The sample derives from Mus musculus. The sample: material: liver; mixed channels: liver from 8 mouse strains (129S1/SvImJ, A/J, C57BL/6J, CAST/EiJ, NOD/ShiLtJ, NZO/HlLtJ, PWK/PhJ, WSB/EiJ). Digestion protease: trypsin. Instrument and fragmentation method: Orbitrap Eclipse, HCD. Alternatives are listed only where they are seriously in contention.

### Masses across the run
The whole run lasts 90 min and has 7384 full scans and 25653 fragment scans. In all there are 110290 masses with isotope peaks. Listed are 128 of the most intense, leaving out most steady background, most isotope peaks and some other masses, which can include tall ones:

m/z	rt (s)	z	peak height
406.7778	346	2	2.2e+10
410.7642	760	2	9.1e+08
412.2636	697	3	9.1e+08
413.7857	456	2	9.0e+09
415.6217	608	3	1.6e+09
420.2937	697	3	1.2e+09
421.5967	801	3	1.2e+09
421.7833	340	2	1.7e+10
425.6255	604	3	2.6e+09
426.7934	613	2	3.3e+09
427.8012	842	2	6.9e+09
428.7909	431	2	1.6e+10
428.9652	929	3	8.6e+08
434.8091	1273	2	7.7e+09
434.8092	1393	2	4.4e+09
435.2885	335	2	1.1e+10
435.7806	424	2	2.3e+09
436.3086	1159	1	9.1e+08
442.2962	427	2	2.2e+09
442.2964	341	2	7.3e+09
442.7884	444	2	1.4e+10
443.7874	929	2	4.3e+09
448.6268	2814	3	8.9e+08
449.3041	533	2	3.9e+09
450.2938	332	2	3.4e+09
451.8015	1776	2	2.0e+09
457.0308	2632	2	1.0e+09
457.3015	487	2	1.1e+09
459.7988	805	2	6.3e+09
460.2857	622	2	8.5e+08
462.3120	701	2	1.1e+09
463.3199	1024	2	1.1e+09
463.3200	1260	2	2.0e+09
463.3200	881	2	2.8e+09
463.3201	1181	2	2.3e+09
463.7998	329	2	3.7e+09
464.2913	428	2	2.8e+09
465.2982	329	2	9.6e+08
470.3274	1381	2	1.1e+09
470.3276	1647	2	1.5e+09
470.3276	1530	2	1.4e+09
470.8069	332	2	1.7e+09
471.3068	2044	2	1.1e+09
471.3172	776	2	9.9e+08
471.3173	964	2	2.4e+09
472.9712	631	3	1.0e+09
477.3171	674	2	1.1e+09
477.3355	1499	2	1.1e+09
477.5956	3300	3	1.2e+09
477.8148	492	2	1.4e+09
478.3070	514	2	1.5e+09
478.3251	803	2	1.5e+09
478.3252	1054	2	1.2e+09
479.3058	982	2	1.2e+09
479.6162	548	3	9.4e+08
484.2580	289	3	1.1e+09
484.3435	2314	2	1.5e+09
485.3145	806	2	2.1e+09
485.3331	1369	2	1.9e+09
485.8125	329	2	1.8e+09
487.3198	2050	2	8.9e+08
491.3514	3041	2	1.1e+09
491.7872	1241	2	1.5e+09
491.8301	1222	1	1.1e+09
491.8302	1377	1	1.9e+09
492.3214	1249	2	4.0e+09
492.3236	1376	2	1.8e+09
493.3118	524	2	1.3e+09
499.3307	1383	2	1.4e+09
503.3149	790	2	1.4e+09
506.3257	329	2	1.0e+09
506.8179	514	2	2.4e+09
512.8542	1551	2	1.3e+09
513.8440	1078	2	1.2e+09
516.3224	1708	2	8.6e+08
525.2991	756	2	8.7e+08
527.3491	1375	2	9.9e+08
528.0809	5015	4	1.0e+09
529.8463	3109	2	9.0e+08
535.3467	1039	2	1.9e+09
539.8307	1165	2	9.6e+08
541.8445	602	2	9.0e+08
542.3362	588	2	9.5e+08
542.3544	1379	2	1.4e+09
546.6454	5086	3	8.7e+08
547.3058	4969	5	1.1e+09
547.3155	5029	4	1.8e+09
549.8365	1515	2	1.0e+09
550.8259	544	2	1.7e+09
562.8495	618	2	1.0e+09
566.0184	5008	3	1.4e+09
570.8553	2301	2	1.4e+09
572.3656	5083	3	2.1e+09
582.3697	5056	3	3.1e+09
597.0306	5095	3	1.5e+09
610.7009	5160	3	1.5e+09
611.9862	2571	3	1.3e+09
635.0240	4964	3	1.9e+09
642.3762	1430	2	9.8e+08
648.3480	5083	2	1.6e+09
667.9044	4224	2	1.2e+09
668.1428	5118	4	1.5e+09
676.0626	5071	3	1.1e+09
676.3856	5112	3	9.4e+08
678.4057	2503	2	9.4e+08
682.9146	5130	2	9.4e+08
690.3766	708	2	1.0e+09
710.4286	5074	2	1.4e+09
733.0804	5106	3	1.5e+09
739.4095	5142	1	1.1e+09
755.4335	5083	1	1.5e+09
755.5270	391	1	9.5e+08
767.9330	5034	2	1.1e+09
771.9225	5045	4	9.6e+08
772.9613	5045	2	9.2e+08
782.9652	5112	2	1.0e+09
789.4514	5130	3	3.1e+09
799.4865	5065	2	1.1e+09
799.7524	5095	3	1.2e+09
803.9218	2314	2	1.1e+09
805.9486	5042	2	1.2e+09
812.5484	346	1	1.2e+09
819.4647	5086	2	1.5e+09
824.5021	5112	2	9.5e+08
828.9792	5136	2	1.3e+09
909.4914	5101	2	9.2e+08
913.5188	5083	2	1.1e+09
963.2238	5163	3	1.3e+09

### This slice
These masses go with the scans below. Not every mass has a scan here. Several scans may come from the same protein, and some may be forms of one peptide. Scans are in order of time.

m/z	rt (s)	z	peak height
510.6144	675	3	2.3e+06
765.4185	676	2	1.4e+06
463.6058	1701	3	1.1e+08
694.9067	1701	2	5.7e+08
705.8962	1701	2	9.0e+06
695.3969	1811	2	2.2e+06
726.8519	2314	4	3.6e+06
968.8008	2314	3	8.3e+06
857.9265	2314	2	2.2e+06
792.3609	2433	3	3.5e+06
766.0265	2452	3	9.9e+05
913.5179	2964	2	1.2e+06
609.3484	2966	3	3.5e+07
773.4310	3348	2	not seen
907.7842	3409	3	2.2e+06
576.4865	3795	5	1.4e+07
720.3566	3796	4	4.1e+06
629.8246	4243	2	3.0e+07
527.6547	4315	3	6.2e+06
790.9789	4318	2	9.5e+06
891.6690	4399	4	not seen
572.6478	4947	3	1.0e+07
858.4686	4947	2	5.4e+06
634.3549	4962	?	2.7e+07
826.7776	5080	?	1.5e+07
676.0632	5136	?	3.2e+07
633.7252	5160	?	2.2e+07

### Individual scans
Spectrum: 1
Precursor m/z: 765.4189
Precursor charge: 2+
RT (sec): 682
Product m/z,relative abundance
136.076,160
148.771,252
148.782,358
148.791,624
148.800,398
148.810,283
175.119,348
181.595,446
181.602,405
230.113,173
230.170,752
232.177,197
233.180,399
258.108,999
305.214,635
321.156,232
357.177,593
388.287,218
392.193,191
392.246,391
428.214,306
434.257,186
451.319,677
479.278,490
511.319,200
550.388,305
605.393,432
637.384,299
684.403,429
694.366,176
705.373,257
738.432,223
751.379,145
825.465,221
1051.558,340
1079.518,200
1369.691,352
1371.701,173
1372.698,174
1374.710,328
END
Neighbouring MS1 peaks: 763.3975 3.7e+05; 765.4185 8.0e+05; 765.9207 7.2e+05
Peak assignments:
* 451.319 = y1
* 637.384 = y3
* 738.432 = y4
* 825.465 = y5
* 1051.558 = y7
* 392.246 = b1
* 479.278 = b2
* 705.373 = b4
* 1079.518 = b8
* 305.214 = tag ion
Peptide: [+304.2071]-SSPESTGEK[+304.2071]
Est. probability: 0.99

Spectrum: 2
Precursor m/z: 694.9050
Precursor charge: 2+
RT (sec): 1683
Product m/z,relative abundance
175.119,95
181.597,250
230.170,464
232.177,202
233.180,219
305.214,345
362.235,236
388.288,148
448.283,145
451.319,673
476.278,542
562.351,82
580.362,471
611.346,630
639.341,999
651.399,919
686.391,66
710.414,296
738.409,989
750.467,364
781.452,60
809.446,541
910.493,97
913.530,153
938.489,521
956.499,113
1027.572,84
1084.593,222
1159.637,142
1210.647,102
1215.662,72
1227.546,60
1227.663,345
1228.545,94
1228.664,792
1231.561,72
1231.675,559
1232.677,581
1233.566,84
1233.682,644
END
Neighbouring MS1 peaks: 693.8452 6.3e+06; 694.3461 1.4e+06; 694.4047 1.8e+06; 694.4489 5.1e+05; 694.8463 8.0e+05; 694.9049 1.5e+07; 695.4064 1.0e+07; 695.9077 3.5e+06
Peak assignments:
* 451.319 = y1
* 580.362 = y2
* 651.399 = y3
* 750.467 = y4
* 913.530 = y5
* 1027.572 = y6
* 362.235 = b1
* 476.278 = b2
* 639.341 = b3
* 738.409 = b4
* 809.446 = b5
* 938.489 = b6
* 562.351 = y2-H2O
* 448.283 = a2
* 611.346 = a3
* 710.414 = a4
* 781.452 = a5
* 910.493 = a6
* 686.391 = precursor-NH3++
* 305.214 = tag ion
Peptide: [+304.2071]-GNYVAEK[+304.2071]
Est. probability: 0.99

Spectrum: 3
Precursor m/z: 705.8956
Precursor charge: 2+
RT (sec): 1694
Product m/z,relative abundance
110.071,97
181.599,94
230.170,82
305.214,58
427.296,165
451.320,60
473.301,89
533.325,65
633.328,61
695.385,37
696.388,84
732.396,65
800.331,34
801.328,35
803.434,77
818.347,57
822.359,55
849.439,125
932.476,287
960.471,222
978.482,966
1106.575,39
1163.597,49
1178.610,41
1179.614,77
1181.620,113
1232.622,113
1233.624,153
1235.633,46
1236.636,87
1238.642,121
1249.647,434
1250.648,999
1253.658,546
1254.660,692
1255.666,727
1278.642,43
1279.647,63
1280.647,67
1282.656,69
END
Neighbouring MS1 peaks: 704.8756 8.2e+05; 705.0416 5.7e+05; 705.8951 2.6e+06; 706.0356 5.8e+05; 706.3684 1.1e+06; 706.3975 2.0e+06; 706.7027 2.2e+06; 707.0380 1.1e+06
Peak assignments: no assignments
Peptide: none found

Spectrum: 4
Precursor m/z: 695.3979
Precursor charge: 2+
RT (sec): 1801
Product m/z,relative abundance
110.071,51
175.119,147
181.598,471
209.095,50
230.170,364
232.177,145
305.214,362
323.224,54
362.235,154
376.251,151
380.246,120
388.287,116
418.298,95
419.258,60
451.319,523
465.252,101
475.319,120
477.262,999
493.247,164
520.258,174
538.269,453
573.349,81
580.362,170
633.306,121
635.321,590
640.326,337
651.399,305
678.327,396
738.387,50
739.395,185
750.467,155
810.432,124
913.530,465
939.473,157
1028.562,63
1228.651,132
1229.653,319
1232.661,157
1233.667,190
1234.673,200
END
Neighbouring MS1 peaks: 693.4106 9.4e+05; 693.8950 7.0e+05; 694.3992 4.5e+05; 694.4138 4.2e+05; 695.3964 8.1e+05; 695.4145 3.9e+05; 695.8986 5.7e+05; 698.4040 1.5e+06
Compared with scan 2, the neutral mass is about 0.99 Da heavier. Shared peaks include that scan's b1, y1, y2, y3, y4 and y5. Moved by the same mass: scan 2's b2 to 477.262, b3 to 640.326, b4 to 739.395, b5 to 810.432, b6 to 939.473.
Peak assignments:
* 451.319 = y1
* 580.362 = y2
* 651.399 = y3
* 750.467 = y4
* 913.530 = y5
* 1028.562 = y6
* 362.235 = b1
* 477.262 = b2
* 640.326 = b3
* 739.395 = b4
* 810.432 = b5
* 939.473 = b6
* 305.214 = tag ion
Peptide: [+304.2071]-GN[+0.9840]YVAEK[+304.2071]
Est. probability: 0.99

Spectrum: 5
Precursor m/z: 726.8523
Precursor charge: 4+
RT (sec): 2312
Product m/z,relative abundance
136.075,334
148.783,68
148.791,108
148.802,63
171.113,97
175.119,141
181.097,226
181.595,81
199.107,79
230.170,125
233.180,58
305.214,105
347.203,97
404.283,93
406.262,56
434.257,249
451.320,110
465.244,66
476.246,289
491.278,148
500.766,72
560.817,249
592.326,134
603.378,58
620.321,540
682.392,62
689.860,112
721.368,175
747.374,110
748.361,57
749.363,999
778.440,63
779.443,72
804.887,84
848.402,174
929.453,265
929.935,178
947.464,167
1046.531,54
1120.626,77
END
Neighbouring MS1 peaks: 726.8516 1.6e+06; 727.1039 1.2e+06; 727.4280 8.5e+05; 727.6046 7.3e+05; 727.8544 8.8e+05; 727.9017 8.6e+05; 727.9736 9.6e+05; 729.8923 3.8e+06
Peak assignments:
* 175.119 = y1
* 347.203 = y3
* 476.246 = y4
* 1120.626 = y7
* 560.817 = y7++
* 689.860 = y9++
* 747.374 = y10++
* 804.887 = y11++
* 848.402 = y12++
* 929.935 = y13++
* 434.257 = b1
* 491.278 = b2
* 620.321 = b3
* 749.363 = b4
* 947.464 = b6
* 1046.531 = b7
* 929.453 = b6-H2O
* 406.262 = a1
* 592.326 = a3
* 721.368 = a4
* 171.113 = int. PT-CO
* 181.097 = int. PT-H2O
* 199.107 = int. PT
* 136.075 = Y immonium
* 305.214 = tag ion
Peptide: [+304.2071]-EGEEPTVYSDDEEPK[+304.2071]DETAR
Est. probability: 0.99

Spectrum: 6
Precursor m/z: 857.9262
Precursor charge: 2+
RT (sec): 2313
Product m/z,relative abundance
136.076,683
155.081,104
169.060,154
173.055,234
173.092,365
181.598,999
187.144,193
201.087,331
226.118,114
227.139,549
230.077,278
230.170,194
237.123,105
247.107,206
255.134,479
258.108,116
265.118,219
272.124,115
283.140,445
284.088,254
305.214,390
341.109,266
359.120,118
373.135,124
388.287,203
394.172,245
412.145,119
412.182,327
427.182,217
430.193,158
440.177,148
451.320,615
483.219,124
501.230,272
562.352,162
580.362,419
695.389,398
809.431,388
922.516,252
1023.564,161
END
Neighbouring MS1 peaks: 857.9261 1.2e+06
Peak assignments:
* 451.320 = y1
* 580.362 = y2
* 695.389 = y3
* 809.431 = y4
* 922.516 = y5
* 1023.564 = y6
* 201.087 = b2
* 258.108 = b3
* 373.135 = b4
* 562.352 = y2-H2O
* 412.145 = b5-H2O
* 173.092 = a2
* 230.077 = int. GDG
* 272.124 = int. DGV
* 341.109 = int. NDE-H2O
* 359.120 = int. NDE
* 136.076 = Y immonium
* 305.214 = tag ion
Peptide: AEGDGVYTLNDEK[+304.2071]
Est. probability: 0.99

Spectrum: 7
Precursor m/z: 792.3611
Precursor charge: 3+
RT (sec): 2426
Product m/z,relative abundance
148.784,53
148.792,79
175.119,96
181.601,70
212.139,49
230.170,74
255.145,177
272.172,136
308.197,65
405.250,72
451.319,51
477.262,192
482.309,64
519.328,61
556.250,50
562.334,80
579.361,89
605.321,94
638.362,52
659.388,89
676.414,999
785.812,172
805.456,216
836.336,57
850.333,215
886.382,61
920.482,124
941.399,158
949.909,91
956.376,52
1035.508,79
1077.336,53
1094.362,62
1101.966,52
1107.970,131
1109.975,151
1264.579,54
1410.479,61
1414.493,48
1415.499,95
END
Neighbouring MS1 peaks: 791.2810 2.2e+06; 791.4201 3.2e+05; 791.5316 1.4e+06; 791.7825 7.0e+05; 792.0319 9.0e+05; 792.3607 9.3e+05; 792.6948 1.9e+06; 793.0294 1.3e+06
Peak assignments:
* 175.119 = y1
* 272.172 = y2
* 482.309 = y4
* 579.361 = y5
* 676.414 = y6
* 805.456 = y7
* 920.482 = y8
* 1035.508 = y9
* 1264.579 = y11
* 949.909 = y18++
* 477.262 = b2
* 605.321 = b3
* 255.145 = y2-NH3
* 562.334 = y5-NH3
* 659.388 = y6-NH3
* 941.399 = y18-NH3++
* 308.197 = int. PPL
* 405.250 = int. PPPL
Peptide: [+304.2071]-GDQPGASGDNDDDEPPPLPR with a sodium ion in place of a proton (+21.982 Da); the site is not settled
Est. probability: 0.90

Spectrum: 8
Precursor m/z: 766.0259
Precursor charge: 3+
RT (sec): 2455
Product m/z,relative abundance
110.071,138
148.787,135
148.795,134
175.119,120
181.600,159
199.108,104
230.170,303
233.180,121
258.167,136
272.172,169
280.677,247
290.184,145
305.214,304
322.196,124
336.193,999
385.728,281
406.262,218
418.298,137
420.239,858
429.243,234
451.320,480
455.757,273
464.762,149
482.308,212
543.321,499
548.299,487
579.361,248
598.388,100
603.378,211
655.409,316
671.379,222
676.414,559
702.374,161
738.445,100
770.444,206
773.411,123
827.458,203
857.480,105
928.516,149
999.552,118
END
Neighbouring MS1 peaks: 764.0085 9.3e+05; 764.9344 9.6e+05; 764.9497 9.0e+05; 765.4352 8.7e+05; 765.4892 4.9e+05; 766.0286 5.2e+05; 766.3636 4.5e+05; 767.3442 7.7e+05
Relative to scan 7, this peptide measures about 79.01 Da lighter. The peaks in common include that scan's y1, y2, y4, y5 and y6.
Peak assignments:
* 175.119 = y1
* 272.172 = y2
* 482.308 = y4
* 579.361 = y5
* 290.184 = y5++
* 676.414 = y6
* 420.239 = b1
* 548.299 = b2
* 702.374 = b4
* 773.411 = b5
* 305.214 = tag ion
Peptide: [+304.2071]-DQPGASGDNDDDEPPPLPR
Est. probability: 0.99

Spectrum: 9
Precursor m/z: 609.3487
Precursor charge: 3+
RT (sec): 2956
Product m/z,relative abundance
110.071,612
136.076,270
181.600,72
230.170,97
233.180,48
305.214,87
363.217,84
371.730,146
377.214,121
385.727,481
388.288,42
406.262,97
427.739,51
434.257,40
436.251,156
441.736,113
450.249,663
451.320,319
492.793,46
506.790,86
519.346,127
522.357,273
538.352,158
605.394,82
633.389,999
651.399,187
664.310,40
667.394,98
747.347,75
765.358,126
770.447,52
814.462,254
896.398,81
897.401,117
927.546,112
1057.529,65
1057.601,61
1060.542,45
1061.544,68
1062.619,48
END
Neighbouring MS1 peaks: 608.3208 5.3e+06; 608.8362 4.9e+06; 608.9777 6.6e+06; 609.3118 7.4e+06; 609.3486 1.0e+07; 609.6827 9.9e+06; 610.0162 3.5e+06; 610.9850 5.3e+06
Peak assignments:
* 451.320 = y1
* 522.357 = y2
* 651.399 = y3
* 814.462 = y4
* 927.546 = y5
* 406.262 = b1
* 519.346 = b2
* 633.389 = b3
* 770.447 = b4
* 385.727 = b4++
* 450.249 = b5++
* 506.790 = b6++
* 377.214 = b4-NH3++
* 441.736 = b5-NH3++
* 605.394 = a3
* 110.071 = H immonium
* 136.076 = Y immonium
* 305.214 = tag ion
Peptide: [+304.2071]-TLNHEIYEAK[+304.2071]
Est. probability: 0.99

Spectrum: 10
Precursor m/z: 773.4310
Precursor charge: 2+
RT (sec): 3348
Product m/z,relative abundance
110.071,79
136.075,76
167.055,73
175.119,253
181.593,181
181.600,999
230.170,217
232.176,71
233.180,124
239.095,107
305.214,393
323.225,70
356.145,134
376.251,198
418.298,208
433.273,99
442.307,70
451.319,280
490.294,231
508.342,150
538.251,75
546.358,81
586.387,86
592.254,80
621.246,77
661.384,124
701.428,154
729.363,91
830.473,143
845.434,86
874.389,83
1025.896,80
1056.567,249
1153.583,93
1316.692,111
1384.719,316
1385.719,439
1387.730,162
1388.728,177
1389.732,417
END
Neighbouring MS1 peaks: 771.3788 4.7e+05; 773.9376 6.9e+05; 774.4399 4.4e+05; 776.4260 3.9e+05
Peak assignments:
* 175.119 = y1
* 701.428 = y6
* 830.473 = y7
* 1056.567 = y9
* 376.251 = b1
* 490.294 = b2
* 845.434 = b5
* 1153.583 = y10-NH3
* 305.214 = tag ion
Peptide: [+304.2071]-ANPEEVTQVVR
Est. probability: 0.99

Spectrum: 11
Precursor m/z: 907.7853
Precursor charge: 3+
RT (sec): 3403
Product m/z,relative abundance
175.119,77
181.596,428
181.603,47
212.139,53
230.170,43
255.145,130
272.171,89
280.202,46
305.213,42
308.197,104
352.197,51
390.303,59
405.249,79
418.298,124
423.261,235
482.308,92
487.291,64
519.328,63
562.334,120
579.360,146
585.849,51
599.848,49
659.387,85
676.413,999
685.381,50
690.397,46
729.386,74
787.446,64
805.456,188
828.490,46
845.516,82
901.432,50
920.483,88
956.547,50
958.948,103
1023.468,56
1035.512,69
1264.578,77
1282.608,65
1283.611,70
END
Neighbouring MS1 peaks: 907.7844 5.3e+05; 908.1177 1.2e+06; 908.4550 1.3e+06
Relative to scan 8, this peptide measures about 425.28 Da heavier. The peaks in common include scan 8's y1, y2, y4, y5 and y6. Shifted by that mass: scan 8's b1 to 845.516 (b5 here).
Peak assignments:
* 175.119 = y1
* 272.171 = y2
* 482.308 = y4
* 579.360 = y5
* 676.413 = y6
* 805.456 = y7
* 920.483 = y8
* 1035.512 = y9
* 1264.578 = y11
* 418.298 = b1
* 845.516 = b5
* 423.261 = b5++
* 487.291 = b6++
* 599.848 = b9++
* 729.386 = b12++
* 901.432 = b15++
* 958.948 = b16++
* 1023.468 = b17++
* 255.145 = y2-NH3
* 562.334 = y5-NH3
* 659.387 = y6-NH3
* 787.446 = y7-H2O
* 828.490 = b5-NH3
* 956.547 = b6-NH3
* 390.303 = a1
* 308.197 = int. PPL
* 405.249 = int. PPPL
* 305.213 = tag ion
Peptide: [+304.2071]-IVRGDQPGASGDNDDDEPPPLPR
Est. probability: 0.99

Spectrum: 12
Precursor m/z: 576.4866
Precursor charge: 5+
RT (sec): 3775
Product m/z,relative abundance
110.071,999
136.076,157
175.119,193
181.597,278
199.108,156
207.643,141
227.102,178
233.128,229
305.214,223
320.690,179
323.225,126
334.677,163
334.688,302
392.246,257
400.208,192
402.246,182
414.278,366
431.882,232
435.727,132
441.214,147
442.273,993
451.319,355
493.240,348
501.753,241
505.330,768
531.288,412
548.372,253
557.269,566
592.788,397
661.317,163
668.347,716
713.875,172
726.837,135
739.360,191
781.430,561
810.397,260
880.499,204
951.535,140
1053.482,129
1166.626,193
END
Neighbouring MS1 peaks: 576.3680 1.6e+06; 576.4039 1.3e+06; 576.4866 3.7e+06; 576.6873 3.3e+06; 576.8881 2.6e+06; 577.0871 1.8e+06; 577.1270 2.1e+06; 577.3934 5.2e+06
Peak assignments:
* 175.119 = y1
* 402.246 = y3
* 531.288 = y4
* 668.347 = y5
* 334.677 = y5++
* 781.430 = y6
* 880.499 = y7
* 951.535 = y8
* 1166.626 = y10
* 713.875 = y12++
* 442.273 = b1
* 334.688 = b3++
* 400.208 = b4++
* 435.727 = b5++
* 493.240 = b6++
* 557.269 = b7++
* 592.788 = b8++
* 661.317 = b9++
* 441.214 = b9+++
* 726.837 = b10++
* 414.278 = a1
* 199.108 = int. PE-CO
* 227.102 = int. PE
* 110.071 = H immonium
* 136.076 = Y immonium
* 305.214 = tag ion
Peptide: [+304.2071]-HPEMADQAHMPYTNAVIHEVQR
Est. probability: 0.99

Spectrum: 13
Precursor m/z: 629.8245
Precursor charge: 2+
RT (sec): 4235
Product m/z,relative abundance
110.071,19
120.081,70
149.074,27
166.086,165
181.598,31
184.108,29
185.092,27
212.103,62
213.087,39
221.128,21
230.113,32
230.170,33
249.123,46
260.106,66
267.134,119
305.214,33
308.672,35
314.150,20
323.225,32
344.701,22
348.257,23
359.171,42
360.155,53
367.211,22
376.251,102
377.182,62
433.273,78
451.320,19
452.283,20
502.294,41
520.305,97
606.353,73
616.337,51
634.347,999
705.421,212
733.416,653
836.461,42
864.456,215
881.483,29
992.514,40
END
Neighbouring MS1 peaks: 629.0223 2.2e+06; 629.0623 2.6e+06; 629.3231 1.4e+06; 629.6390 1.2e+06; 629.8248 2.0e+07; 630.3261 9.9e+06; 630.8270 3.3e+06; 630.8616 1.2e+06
Peak assignments:
* 166.086 = y1
* 267.134 = y2
* 376.251 = b1
* 433.273 = b2
* 520.305 = b3
* 634.347 = b4
* 733.416 = b5
* 864.456 = b6
* 992.514 = b7
* 249.123 = y2-H2O
* 377.182 = y3-H2O
* 502.294 = b3-H2O
* 616.337 = b4-H2O
* 348.257 = a1
* 606.353 = a4
* 705.421 = a5
* 836.461 = a6
* 212.103 = int. QT-H2O
* 230.113 = int. QT
* 260.106 = int. MQ
* 359.171 = int. VMQ
* 120.081 = F immonium
* 305.214 = tag ion
Peptide: [+304.2071]-AGSNVMQTF
Est. probability: 0.99

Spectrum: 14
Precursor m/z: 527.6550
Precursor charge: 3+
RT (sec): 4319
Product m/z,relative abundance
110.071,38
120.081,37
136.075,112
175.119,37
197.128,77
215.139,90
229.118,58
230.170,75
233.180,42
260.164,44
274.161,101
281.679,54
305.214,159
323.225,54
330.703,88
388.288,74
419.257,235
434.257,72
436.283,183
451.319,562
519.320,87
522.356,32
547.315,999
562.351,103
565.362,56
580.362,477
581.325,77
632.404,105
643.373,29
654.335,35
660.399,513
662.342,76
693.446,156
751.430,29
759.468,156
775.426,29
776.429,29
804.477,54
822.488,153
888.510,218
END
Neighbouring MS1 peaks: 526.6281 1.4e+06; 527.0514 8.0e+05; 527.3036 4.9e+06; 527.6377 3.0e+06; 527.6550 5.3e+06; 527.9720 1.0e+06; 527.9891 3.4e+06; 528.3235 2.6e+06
Peak assignments:
* 451.319 = y1
* 580.362 = y2
* 693.446 = y3
* 822.488 = y4
* 419.257 = b1
* 547.315 = b2
* 660.399 = b3
* 759.468 = b4
* 888.510 = b5
* 562.351 = y2-H2O
* 281.679 = y2-H2O++
* 804.477 = y4-H2O
* 643.373 = b3-NH3
* 519.320 = a2
* 632.404 = a3
* 229.118 = int. VE
* 305.214 = tag ion
Peptide: [+304.2071]-NQLVEIEK[+304.2071]
Est. probability: 0.99

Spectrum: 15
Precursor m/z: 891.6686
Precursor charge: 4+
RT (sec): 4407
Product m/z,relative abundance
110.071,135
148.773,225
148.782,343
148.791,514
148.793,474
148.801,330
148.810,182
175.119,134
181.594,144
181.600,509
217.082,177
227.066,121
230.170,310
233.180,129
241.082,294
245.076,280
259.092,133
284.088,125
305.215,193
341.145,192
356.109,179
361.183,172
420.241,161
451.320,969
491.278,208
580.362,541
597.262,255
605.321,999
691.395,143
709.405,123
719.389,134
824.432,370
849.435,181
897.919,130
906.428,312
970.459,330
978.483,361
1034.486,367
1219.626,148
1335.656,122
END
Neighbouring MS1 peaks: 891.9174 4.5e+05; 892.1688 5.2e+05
Peak assignments:
* 451.320 = y1
* 580.362 = y2
* 709.405 = y3
* 824.432 = y4
* 491.278 = b2
* 605.321 = b3
* 849.435 = b5
* 978.483 = b6
* 1219.626 = b8
* 906.428 = b13++
* 970.459 = b14++
* 1034.486 = b15++
* 691.395 = y3-H2O
* 897.919 = b13-NH3++
* 217.082 = int. DE-CO
* 227.066 = int. DE-H2O
* 241.082 = int. EE-H2O
* 245.076 = int. DE
* 259.092 = int. EE
* 341.145 = int. ENP
* 597.262 = int. PQDQQ
* 110.071 = H immonium
* 305.215 = tag ion
Peptide: [+304.2071]-GENPFEIQDHPQDQQIEGDEEDEEK[+304.2071]
Est. probability: 0.99

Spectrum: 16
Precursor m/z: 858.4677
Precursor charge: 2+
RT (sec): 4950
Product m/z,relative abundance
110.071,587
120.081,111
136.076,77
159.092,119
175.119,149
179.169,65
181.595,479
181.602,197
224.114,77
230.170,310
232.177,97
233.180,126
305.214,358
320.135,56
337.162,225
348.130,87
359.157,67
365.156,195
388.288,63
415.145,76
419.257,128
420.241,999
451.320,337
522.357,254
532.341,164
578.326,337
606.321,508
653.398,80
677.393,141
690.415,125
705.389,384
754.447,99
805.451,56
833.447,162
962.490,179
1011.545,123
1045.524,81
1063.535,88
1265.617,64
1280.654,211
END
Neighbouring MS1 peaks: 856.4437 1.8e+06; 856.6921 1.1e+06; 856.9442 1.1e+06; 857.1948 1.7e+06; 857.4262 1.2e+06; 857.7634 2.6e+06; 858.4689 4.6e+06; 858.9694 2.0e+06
Peak assignments:
* 451.320 = y1
* 522.357 = y2
* 653.398 = y3
* 754.447 = y4
* 1011.545 = y6
* 420.241 = b1
* 606.321 = b2
* 705.389 = b3
* 833.447 = b4
* 962.490 = b5
* 1063.535 = b6
* 1265.617 = b8
* 1045.524 = b6-H2O
* 578.326 = a2
* 677.393 = a3
* 805.451 = a4
* 359.157 = int. QET
* 159.092 = W immonium
* 305.214 = tag ion
Peptide: [+304.2071]-DWVQETMAK[+304.2071]
Est. probability: 0.99

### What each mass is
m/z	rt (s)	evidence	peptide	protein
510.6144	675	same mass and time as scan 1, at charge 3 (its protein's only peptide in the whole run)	[+304.2071]-SSPESTGEK[+304.2071]	Acbd4 (rests on one peptide)
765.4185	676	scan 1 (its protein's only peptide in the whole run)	[+304.2071]-SSPESTGEK[+304.2071]	Acbd4 (rests on one peptide)
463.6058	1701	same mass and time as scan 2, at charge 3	[+304.2071]-GNYVAEK[+304.2071]	Bhmt
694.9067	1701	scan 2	[+304.2071]-GNYVAEK[+304.2071]	Bhmt
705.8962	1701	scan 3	unknown	-
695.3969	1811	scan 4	[+304.2071]-GN[+0.9840]YVAEK[+304.2071]	Bhmt
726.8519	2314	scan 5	[+304.2071]-EGEEPTVYSDDEEPK[+304.2071]DETAR	Pgrmc1
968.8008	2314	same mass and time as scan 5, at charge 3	[+304.2071]-EGEEPTVYSDDEEPK[+304.2071]DETAR	Pgrmc1
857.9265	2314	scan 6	AEGDGVYTLNDEK[+304.2071]	Hp
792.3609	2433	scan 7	[+304.2071]-GDQPGASGDNDDDEPPPLPR with a sodium ion in place of a proton (+21.982 Da); the site is not settled	Pgrmc1
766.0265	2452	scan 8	[+304.2071]-DQPGASGDNDDDEPPPLPR	Pgrmc1
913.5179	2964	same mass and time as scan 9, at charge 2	[+304.2071]-TLNHEIYEAK[+304.2071]	Maob
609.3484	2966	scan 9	[+304.2071]-TLNHEIYEAK[+304.2071]	Maob
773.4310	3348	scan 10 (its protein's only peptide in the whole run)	[+304.2071]-ANPEEVTQVVR	Helz2 (rests on one peptide)
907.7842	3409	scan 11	[+304.2071]-IVRGDQPGASGDNDDDEPPPLPR	Pgrmc1
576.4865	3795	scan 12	[+304.2071]-HPEMADQAHMPYTNAVIHEVQR	Cyp2d9
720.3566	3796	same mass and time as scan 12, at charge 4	[+304.2071]-HPEMADQAHMPYTNAVIHEVQR	Cyp2d9
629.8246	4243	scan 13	[+304.2071]-AGSNVMQTF	Bhmt
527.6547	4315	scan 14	[+304.2071]-NQLVEIEK[+304.2071]	Hp
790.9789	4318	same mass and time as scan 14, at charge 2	[+304.2071]-NQLVEIEK[+304.2071]	Hp
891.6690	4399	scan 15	[+304.2071]-GENPFEIQDHPQDQQIEGDEEDEEK[+304.2071]	Znf326
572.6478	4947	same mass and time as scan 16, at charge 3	[+304.2071]-DWVQETMAK[+304.2071]	Hp
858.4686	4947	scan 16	[+304.2071]-DWVQETMAK[+304.2071]	Hp
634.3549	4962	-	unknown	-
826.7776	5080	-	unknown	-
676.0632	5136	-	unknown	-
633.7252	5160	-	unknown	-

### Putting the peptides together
- Scans 2, 4 and 13: 2 peptides of Betaine--homocysteine S-methyltransferase 1 (Bhmt, O35490). These scans cover residues 66-74 and 87-93 of its 407 residues.
- Scans 5, 7, 8 and 11: 4 peptides of Membrane-associated progesterone receptor component 1 (Pgrmc1, O55022). These scans cover residues 45-67 and 173-192 of its 195 residues.
- Scans 6, 14 and 16: 3 peptides of Haptoglobin (Hp, Q61646). These scans cover residues 60-72, 169-176 and 338-346 of its 347 residues.